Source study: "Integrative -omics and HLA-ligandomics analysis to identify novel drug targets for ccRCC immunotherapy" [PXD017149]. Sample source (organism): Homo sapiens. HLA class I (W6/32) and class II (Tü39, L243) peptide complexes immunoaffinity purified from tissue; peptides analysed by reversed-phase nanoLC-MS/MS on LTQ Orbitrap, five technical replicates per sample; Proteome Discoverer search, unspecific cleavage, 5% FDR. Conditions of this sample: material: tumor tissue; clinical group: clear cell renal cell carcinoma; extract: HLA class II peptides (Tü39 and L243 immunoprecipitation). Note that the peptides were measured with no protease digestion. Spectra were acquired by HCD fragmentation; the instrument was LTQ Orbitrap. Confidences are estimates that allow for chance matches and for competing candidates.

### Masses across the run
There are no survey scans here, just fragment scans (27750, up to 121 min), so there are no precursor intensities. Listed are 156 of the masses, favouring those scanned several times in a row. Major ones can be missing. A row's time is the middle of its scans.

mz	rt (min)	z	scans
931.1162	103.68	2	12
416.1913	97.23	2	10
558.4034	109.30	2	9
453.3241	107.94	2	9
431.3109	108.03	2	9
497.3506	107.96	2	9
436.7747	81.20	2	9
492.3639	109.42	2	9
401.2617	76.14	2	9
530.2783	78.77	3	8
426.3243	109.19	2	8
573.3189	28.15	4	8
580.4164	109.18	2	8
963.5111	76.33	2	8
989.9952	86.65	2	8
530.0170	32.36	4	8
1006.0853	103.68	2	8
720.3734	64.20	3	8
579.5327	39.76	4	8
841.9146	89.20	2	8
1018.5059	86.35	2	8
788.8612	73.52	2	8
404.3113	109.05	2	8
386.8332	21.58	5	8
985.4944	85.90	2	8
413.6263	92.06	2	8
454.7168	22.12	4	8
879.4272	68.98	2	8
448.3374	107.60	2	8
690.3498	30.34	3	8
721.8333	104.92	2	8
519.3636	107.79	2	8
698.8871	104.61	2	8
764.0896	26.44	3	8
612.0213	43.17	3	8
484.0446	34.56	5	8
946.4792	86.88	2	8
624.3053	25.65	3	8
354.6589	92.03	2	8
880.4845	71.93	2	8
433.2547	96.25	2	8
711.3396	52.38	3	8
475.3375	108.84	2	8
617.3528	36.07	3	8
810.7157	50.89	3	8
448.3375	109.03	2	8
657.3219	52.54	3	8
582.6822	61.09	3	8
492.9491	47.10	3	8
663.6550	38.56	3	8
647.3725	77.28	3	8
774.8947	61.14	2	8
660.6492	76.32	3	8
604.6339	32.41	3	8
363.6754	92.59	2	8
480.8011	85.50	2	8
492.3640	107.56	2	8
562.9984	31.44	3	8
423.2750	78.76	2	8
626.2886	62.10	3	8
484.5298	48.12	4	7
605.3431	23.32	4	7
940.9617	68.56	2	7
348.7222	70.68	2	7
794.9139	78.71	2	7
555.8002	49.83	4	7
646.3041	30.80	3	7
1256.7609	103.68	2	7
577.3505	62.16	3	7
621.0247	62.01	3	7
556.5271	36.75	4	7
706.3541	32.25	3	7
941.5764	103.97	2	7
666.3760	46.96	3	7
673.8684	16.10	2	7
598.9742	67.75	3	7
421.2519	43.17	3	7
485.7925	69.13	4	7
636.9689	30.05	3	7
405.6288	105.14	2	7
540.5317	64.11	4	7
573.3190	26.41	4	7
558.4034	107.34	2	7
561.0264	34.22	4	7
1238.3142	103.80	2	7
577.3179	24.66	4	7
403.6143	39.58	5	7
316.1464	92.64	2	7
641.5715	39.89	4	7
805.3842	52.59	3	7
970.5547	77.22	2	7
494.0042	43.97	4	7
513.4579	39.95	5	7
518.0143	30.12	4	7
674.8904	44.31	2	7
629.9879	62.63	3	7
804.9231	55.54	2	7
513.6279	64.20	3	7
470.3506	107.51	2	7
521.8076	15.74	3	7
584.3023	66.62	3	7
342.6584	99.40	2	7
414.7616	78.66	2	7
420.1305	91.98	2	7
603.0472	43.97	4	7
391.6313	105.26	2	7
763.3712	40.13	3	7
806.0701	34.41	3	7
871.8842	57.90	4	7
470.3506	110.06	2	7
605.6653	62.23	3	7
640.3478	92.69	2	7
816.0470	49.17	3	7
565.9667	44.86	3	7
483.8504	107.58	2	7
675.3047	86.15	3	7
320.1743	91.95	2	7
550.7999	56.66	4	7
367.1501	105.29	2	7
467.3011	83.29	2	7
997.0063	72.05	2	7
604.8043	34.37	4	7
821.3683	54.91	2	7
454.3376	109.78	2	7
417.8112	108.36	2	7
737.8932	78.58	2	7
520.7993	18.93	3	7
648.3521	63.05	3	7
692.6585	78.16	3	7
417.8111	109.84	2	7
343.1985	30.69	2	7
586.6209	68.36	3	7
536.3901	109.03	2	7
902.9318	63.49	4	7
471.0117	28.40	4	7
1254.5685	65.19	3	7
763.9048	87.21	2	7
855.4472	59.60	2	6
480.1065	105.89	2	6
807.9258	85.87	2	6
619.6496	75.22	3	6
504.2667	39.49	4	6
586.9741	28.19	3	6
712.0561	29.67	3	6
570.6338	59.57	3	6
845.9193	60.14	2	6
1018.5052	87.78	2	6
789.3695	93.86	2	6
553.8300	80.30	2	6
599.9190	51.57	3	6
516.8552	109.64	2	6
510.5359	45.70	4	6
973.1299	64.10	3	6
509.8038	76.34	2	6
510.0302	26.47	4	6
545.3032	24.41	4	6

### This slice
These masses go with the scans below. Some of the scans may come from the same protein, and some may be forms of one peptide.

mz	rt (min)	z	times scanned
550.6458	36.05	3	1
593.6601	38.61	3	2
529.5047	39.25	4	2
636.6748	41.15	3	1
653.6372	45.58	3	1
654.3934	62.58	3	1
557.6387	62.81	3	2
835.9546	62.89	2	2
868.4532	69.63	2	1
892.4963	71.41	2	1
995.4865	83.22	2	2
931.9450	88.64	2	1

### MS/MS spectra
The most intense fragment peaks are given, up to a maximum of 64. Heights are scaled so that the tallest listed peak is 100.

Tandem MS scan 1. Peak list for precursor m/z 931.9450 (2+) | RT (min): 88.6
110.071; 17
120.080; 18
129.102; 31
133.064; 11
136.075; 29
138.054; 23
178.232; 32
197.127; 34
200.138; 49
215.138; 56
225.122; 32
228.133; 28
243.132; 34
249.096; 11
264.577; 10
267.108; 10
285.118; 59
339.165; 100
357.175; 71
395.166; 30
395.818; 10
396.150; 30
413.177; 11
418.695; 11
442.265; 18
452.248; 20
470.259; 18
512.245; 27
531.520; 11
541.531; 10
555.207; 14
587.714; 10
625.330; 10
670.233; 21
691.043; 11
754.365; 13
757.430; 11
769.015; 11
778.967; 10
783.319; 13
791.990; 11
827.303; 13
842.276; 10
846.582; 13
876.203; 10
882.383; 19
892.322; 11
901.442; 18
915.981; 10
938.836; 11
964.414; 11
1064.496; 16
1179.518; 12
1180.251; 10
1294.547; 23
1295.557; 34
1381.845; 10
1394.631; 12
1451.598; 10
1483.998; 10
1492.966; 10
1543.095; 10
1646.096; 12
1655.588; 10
Top candidate: EINLVDDYFELVQHE - 0.99
Ions assigned: 285.12 y2; 413.18 y3; 512.25 y4; 625.33 y5; 754.37 y6; 901.44 y7; 1064.50 y8; 1179.52 y9; 1294.55 y10; 243.13 b2; 357.18 b3; 470.26 b4; 267.11 y2-H2O; 395.17 y3-H2O; 396.15 y3-NH3; 225.12 b2-H2O; 339.17 b3-H2O; 452.25 b4-H2O; 215.14 a2; 442.27 a4; 200.14 internal-IN-CO; 228.13 internal-IN; 555.21 internal-DYFE; 110.07 H immonium; 120.08 F immonium; 136.08 Y immonium; 1295.56 y10 13C

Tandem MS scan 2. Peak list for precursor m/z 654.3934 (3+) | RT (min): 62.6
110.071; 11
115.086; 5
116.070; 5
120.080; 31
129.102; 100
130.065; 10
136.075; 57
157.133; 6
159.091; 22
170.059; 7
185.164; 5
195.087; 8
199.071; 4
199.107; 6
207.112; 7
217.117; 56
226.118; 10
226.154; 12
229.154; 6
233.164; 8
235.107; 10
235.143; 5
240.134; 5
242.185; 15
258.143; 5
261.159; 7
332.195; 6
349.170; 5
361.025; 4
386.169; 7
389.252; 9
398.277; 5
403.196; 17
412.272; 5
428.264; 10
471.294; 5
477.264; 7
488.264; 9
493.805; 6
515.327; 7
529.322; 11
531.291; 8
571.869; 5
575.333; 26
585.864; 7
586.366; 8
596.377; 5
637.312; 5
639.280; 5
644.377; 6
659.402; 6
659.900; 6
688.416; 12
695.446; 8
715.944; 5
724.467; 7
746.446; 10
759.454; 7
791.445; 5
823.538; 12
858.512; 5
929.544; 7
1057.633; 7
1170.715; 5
Top candidate: KPKEKLVYAIFLKWPT - 0.99
Ions assigned: 217.12 y2; 403.20 y3; 531.29 y4; 644.38 y5; 791.45 y6; 226.15 b2; 724.47 b6; 823.54 b7; 412.27 b7^2; 493.81 b8^2; 1057.63 b9; 529.32 b9^2; 1170.72 b10; 585.86 b10^2; 659.40 b11^2; 715.94 b12^2; 199.11 y2-H2O; 207.11 internal-YA-CO; 233.16 internal-IF-CO; 235.11 internal-YA; 240.13 internal-KE-H2O; 242.19 internal-KL; 258.14 internal-KE; 261.16 internal-IF; 332.20 internal-AIF; 389.25 internal-FLK; 428.26 internal-LKW; 575.33 internal-FLKW; 596.38 internal-PKEKL; 695.45 internal-PKEKLV; 120.08 F immonium; 136.08 Y immonium; 159.09 W immonium; 586.37 b10^2 13C; 659.90 b11^2 13C

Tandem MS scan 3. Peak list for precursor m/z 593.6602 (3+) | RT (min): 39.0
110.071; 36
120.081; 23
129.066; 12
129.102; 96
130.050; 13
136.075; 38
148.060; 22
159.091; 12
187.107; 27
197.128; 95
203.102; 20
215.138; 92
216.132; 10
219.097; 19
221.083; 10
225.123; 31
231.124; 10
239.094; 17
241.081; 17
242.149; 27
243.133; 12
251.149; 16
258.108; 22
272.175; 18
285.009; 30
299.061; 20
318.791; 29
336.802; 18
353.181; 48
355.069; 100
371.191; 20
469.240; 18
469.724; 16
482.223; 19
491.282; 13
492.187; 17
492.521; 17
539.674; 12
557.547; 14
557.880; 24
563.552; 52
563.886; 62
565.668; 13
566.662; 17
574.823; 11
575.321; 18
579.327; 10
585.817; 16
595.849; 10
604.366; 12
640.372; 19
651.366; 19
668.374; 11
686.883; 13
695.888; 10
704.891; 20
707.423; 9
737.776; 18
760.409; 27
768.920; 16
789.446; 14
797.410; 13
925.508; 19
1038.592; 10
Top candidate: ELQEIQLKEAKHIAE - 0.70; EIQEIQLKEAKHIAE - 0.30
Ions assigned, taking the likeliest candidate: 148.06 y1; 219.10 y2; 469.24 y4; 668.37 y6; 797.41 y7; 925.51 y8; 1038.59 y9; 640.37 y11^2; 704.89 y12^2; 768.92 y13^2; 243.13 b2; 371.19 b3; 130.05 y1-H2O; 579.33 y5-H2O; 574.82 y10-H2O^2; 575.32 y10-NH3^2; 695.89 y12-H2O^2; 760.41 y13-NH3^2; 225.12 b2-H2O; 353.18 b3-H2O; 482.22 b4-H2O; 215.14 a2; 110.07 H immonium

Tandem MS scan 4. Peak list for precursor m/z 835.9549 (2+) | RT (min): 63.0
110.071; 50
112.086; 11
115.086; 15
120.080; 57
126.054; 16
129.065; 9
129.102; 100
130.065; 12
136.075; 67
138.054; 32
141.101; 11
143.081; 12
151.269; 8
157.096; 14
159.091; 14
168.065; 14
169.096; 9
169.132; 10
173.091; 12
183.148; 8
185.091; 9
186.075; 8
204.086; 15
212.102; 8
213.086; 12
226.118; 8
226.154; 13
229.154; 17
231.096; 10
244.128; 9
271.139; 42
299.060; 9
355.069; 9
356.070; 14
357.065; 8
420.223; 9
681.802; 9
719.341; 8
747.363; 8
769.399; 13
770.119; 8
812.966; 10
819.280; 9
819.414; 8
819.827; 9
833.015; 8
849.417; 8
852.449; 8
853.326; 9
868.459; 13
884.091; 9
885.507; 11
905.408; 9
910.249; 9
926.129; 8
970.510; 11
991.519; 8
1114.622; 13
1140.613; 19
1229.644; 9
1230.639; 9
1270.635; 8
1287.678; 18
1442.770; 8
Top candidate: AAQIFGLSNHLVWSK - 0.90
Ions assigned: 420.22 y3; 970.51 y8; 1140.61 y10; 1287.68 y11; 143.08 b2; 271.14 b3; 129.10 y1-H2O; 115.09 a2; 110.07 H immonium; 120.08 F immonium; 159.09 W immonium

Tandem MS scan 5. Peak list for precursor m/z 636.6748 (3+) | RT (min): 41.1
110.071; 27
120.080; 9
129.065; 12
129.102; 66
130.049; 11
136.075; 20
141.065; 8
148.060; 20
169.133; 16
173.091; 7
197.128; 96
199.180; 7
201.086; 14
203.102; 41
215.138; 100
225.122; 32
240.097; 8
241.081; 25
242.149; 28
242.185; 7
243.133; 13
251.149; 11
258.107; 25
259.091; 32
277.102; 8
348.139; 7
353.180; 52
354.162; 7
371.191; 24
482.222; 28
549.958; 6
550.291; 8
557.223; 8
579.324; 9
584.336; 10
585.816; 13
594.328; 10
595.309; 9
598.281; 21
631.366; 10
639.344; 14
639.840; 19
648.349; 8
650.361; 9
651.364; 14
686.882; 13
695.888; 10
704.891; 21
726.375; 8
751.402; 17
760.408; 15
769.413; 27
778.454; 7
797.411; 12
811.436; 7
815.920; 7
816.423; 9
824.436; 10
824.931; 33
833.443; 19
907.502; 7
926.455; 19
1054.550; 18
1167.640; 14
Top candidate: ELQEIQLKEAKHIAEE - 0.99
Ions assigned: 148.06 y1; 277.10 y2; 348.14 y3; 598.28 y5; 726.38 y6; 797.41 y7; 926.46 y8; 1054.55 y9; 1167.64 y10; 648.35 y11^2; 704.89 y12^2; 769.41 y13^2; 833.44 y14^2; 243.13 b2; 371.19 b3; 130.05 y1-H2O; 259.09 y2-H2O; 639.34 y11-H2O^2; 639.84 y11-NH3^2; 695.89 y12-H2O^2; 760.41 y13-H2O^2; 824.44 y14-H2O^2; 824.93 y14-NH3^2; 225.12 b2-H2O; 353.18 b3-H2O; 354.16 b3-NH3; 482.22 b4-H2O; 595.31 b5-H2O; 215.14 a2; 173.09 internal-EA-CO; 201.09 internal-EA; 240.10 internal-QE-H2O; 242.15 internal-LQ; 242.19 internal-LK; 251.15 internal-HI; 258.11 internal-QE; 110.07 H immonium

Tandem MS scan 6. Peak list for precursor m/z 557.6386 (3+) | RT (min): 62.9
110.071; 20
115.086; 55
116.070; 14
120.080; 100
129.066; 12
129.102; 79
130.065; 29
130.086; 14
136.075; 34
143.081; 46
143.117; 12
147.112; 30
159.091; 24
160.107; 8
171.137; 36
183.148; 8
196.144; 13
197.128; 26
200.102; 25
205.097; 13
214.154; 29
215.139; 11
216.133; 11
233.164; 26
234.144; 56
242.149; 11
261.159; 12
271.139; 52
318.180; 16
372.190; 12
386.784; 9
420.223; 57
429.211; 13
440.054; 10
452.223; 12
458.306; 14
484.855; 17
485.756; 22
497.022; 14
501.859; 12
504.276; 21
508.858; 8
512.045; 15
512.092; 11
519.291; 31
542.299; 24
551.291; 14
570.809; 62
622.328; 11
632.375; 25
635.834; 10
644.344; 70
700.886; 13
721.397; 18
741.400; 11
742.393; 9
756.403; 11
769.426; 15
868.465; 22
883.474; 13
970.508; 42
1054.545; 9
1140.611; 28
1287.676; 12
The same neutral mass as scan 4, at another charge and at about the same time. Shared peaks include that scan's b2, b3, y3, y8, y10 and y11.
Top candidate: AAQIFGLSNHLVWSK - 0.99
Ions assigned: 147.11 y1; 234.14 y2; 420.22 y3; 519.29 y4; 632.38 y5; 769.43 y6; 883.47 y7; 970.51 y8; 485.76 y8^2; 542.30 y9^2; 1140.61 y10; 570.81 y10^2; 1287.68 y11; 644.34 y11^2; 700.89 y12^2; 143.08 b2; 271.14 b3; 129.10 y1-H2O; 130.09 y1-NH3; 216.13 y2-H2O; 635.83 y11-NH3^2; 756.40 y13-NH3^2; 115.09 a2; 200.10 internal-AQ; 205.10 internal-FG; 214.15 internal-QI-CO; 233.16 internal-IF-CO; 242.15 internal-QI; 261.16 internal-IF; 318.18 internal-IFG; 452.22 internal-LSNH; 110.07 H immonium; 120.08 F immonium; 159.09 W immonium

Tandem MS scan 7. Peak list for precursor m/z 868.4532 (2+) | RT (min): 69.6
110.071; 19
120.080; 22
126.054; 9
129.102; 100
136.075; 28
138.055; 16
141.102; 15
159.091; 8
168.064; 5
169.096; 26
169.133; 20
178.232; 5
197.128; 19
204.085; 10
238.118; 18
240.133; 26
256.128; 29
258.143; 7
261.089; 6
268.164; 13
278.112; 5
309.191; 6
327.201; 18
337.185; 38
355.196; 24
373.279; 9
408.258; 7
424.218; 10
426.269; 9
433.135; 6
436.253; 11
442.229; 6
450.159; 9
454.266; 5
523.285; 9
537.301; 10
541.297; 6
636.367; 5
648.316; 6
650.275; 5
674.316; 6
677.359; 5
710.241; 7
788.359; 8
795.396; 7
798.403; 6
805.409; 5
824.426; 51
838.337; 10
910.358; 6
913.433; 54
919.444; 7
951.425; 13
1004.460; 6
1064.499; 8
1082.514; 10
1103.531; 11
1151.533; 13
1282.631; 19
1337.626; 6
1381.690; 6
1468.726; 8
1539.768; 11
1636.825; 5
Top candidate: VPASVSIYNGDMEKIL - 0.99
Ions assigned: 373.28 y3; 805.41 y7; 919.44 y8; 1082.51 y9; 1282.63 y11; 1381.69 y12; 1468.73 y13; 1539.77 y14; 1636.83 y15; 197.13 b2; 268.16 b3; 355.20 b4; 454.27 b5; 541.30 b6; 1103.53 b11; 1064.50 y9-H2O; 337.19 b4-H2O; 436.25 b5-H2O; 523.29 b6-H2O; 636.37 b7-H2O; 169.13 a2; 327.20 a4; 426.27 a5; 238.12 internal-PAS-H2O; 240.13 internal-ASV-H2O; 256.13 internal-PAS; 258.14 internal-ASV; 433.14 internal-GDME; 442.23 internal-PASVS; 450.16 internal-YNGD; 136.08 Y immonium

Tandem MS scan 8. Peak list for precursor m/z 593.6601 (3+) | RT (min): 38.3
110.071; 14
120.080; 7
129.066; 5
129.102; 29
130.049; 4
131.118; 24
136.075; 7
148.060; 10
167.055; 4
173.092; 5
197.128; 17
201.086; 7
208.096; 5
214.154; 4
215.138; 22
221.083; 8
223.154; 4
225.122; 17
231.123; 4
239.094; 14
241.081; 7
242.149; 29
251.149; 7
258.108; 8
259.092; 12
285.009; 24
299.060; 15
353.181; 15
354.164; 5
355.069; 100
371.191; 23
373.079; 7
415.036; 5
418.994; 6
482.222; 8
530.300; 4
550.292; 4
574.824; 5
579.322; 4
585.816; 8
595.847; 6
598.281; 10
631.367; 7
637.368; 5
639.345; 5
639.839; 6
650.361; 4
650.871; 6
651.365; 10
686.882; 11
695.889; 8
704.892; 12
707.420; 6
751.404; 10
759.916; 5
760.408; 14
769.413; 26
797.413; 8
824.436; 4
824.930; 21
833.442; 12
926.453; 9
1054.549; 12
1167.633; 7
Relative to scan 5, the neutral mass is about 129.04 Da lighter. Recurring here: that scan's y5, y7, y8, y9, y10, y12^2, y13^2 and y14^2. Moved by the same mass: that scan's b3 to 242.15 (b2 here).
Top candidate: LQEIQLKEAKHIAEE - 0.99
Ions assigned: 148.06 y1; 598.28 y5; 797.41 y7; 926.45 y8; 1054.55 y9; 1167.63 y10; 704.89 y12^2; 769.41 y13^2; 833.44 y14^2; 242.15 b2; 371.19 b3; 130.05 y1-H2O; 259.09 y2-H2O; 639.35 y11-H2O^2; 639.84 y11-NH3^2; 695.89 y12-H2O^2; 760.41 y13-H2O^2; 824.44 y14-H2O^2; 824.93 y14-NH3^2; 225.12 b2-NH3; 353.18 b3-H2O; 354.16 b3-NH3; 650.87 b11-H2O^2; 651.37 b11-NH3^2; 214.15 a2; 173.09 internal-EA-CO; 201.09 internal-EA; 223.15 internal-HI-CO; 251.15 internal-HI; 258.11 internal-QE; 110.07 H immonium

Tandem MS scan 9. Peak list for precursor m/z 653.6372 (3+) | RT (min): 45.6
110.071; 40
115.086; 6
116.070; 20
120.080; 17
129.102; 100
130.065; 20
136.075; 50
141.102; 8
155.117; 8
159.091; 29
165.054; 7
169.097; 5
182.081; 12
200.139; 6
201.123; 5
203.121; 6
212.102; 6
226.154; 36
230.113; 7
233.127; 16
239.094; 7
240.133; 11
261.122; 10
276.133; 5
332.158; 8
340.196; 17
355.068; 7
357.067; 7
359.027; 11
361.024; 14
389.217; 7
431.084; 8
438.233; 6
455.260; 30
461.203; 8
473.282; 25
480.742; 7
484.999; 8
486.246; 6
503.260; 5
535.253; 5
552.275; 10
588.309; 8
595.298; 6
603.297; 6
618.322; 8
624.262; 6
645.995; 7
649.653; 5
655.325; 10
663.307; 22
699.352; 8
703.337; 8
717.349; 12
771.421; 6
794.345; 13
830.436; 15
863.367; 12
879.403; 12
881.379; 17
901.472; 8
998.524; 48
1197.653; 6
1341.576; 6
Top candidate: KSGDFQMSPYAEYPKNP - 0.99
Ions assigned: 116.07 y1; 230.11 y2; 455.26 y4; 618.32 y5; 535.25 b5; 663.31 b6; 332.16 b6^2; 794.35 b7; 881.38 b8; 1341.58 b12; 212.10 y2-H2O; 340.20 y3-H2O; 438.23 y4-NH3; 863.37 b8-H2O; 389.22 internal-YPK; 461.20 internal-PYAE; 503.26 internal-YPKN; 624.26 internal-PYAEY; 120.08 F immonium; 136.08 Y immonium

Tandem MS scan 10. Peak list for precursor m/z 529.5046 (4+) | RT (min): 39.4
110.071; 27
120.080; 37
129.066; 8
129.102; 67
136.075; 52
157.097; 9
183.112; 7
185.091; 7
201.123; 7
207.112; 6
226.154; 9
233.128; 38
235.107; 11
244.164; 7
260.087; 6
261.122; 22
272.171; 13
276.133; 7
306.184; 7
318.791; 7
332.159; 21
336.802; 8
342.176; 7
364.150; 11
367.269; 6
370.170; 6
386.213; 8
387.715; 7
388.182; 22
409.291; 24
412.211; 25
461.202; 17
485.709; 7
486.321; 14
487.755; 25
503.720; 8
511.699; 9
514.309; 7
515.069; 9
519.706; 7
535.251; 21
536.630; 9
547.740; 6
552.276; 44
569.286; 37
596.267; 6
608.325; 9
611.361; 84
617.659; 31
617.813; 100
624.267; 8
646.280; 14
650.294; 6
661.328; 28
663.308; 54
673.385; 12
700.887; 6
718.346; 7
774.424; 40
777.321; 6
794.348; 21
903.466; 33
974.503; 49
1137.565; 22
Compared with scan 9, this peptide measures about 156.10 Da heavier. Recurring here: scan 9's b5, b6, b6^2 and b7. Shifted by that mass: scan 9's y1 to 272.17 (y2 here), y2 to 386.21 (y3 here), y4 to 611.36 (y5 here), y5 to 774.42 (y6 here).
Top candidate: KSGDFQMSPYAEYPKNPR - 0.99
Ions assigned: 272.17 y2; 386.21 y3; 514.31 y4; 611.36 y5; 306.18 y5^2; 774.42 y6; 387.72 y6^2; 903.47 y7; 974.50 y8; 487.76 y8^2; 1137.57 y9; 569.29 y9^2; 617.81 y10^2; 412.21 y10^3; 661.33 y11^2; 388.18 b4; 535.25 b5; 663.31 b6; 332.16 b6^2; 794.35 b7; 370.17 b4-H2O; 646.28 b6-NH3; 777.32 b7-NH3; 157.10 internal-SP-CO; 185.09 internal-SP; 207.11 internal-YA-CO; 226.15 internal-PK; 233.13 internal-PY-CO; 235.11 internal-YA; 260.09 internal-SGD; 261.12 internal-PY; 276.13 internal-FQ; 364.15 internal-YAE; 461.20 internal-PYAE; 624.27 internal-PYAEY; 120.08 F immonium; 136.08 Y immonium

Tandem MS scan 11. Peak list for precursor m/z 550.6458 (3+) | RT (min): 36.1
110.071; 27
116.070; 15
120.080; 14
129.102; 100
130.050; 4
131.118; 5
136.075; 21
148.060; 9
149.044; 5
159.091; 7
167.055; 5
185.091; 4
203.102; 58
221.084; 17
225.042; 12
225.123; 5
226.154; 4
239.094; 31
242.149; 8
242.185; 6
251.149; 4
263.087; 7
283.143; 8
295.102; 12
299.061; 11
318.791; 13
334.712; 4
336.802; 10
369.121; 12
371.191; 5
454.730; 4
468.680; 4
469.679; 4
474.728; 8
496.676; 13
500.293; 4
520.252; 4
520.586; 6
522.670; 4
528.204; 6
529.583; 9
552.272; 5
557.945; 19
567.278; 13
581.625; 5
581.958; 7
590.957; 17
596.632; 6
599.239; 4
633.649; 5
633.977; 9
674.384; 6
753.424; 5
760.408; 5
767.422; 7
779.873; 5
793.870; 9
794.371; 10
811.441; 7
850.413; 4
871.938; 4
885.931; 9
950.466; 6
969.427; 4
Top candidate: LQEIQLKEAKHIAE - 0.40; IQEIQLKEAKHIAE - 0.20
Ions assigned, taking the likeliest candidate: 148.06 y1; 242.15 b2; 371.19 b3; 130.05 y1-H2O; 760.41 y13-NH3^2; 225.12 b2-NH3; 110.07 H immonium

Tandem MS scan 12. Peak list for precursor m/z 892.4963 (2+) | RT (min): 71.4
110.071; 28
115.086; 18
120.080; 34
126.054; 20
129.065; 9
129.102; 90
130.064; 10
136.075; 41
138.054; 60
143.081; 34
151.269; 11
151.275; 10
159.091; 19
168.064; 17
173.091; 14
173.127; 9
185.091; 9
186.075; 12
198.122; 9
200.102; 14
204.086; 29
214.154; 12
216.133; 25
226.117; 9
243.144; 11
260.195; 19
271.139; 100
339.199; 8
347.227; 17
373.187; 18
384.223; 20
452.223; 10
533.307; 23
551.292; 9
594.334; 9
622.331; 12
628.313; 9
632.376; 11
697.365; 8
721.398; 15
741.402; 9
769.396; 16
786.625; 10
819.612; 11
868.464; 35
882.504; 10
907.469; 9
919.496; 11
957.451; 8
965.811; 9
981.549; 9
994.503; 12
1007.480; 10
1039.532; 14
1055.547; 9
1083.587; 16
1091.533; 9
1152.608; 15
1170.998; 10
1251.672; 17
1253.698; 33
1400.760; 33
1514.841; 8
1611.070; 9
Compared with scan 4, this peptide measures about 113.08 Da heavier. Shared peaks include scan 4's b2 and b3. Moved by the same mass: scan 4's y3 to 533.31 (y4 here), y8 to 1083.59 (y9 here), y10 to 1253.70 (y11 here), y11 to 1400.76 (y12 here).
Top candidate: AAQIFGLSNHLVWSKL - 0.99
Ions assigned: 260.20 y2; 347.23 y3; 533.31 y4; 632.38 y5; 882.50 y7; 1083.59 y9; 1253.70 y11; 1400.76 y12; 143.08 b2; 271.14 b3; 384.22 b4; 1039.53 b10; 1152.61 b11; 1251.67 b12; 115.09 a2; 243.14 a3; 198.12 internal-SK-H2O; 200.10 internal-AQ; 216.13 internal-SK; 373.19 internal-VWS; 452.22 internal-LSNH; 110.07 H immonium; 120.08 F immonium; 159.09 W immonium

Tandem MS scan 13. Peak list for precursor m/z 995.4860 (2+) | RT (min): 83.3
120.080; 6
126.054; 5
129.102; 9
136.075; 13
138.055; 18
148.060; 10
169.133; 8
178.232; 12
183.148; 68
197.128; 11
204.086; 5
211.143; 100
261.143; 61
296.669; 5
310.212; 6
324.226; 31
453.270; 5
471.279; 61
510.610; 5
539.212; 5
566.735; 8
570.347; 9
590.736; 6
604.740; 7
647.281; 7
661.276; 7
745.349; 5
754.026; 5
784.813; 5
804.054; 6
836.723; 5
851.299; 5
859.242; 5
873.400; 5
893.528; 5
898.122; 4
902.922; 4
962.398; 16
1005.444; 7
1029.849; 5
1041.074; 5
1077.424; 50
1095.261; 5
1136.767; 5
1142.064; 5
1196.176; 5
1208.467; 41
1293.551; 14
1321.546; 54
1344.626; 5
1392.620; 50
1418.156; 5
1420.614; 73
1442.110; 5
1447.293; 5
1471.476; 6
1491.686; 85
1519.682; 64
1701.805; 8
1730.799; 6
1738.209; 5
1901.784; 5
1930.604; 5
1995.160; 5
Top candidate: SGGYYRYDDMLVVPIIE - 0.99
Ions assigned: 148.06 y1; 261.14 y2; 471.28 y4; 570.35 y5; 962.40 b8; 1077.42 b9; 539.21 b9^2; 1208.47 b10; 604.74 b10^2; 1321.55 b11; 661.28 b11^2; 1420.61 b12; 1519.68 b13; 453.27 y4-H2O; 1293.55 a11; 1392.62 a12; 1491.69 a13; 169.13 internal-VP-CO; 183.15 internal-PI-CO; 197.13 internal-VP; 211.14 internal-PI; 310.21 internal-VPI; 324.23 internal-PII; 136.08 Y immonium

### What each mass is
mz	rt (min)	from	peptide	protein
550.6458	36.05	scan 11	LQEIQLKEAKHIAE (only a guess)	TPM3 (or a close relative), if the peptide is right
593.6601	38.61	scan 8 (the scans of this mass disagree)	LQEIQLKEAKHIAEE	TPM3
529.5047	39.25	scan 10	KSGDFQMSPYAEYPKNPR	HEG1
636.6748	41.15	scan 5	ELQEIQLKEAKHIAEE	TPM3
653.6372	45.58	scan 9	KSGDFQMSPYAEYPKNP	HEG1
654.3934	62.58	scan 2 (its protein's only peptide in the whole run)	KPKEKLVYAIFLKWPT	FUCA2 (rests on one peptide)
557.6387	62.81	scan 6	AAQIFGLSNHLVWSK	PAICS
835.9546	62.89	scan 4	AAQIFGLSNHLVWSK	PAICS
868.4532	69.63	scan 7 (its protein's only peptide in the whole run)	VPASVSIYNGDMEKIL	BNIP3 (rests on one peptide)
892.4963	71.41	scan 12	AAQIFGLSNHLVWSKL	PAICS
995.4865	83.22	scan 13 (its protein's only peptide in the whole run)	SGGYYRYDDMLVVPIIE	APIP (rests on one peptide)
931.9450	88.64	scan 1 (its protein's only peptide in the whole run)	EINLVDDYFELVQHE	TNFAIP3 (rests on one peptide)

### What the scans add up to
- Scans 3, 5 and 8: 3 peptides of Tropomyosin alpha-3 chain (TPM3, P06753). These scans cover residues 143-158 of its 285 residues. 1 of the peptides could also come from a close relative. Scan 11 may belong here too.
- Scans 4, 6 and 12: 2 peptides of Bifunctional phosphoribosylaminoimidazole carboxylase/phosphoribosylaminoimidazole succinocarboxamide synthetase (PAICS, P22234). These scans cover residues 387-402 of its 425 residues.
- Scans 9 and 10: 2 peptides of Protein HEG homolog 1 (HEG1, Q9ULI3). These scans cover residues 1286-1303 of its 1381 residues.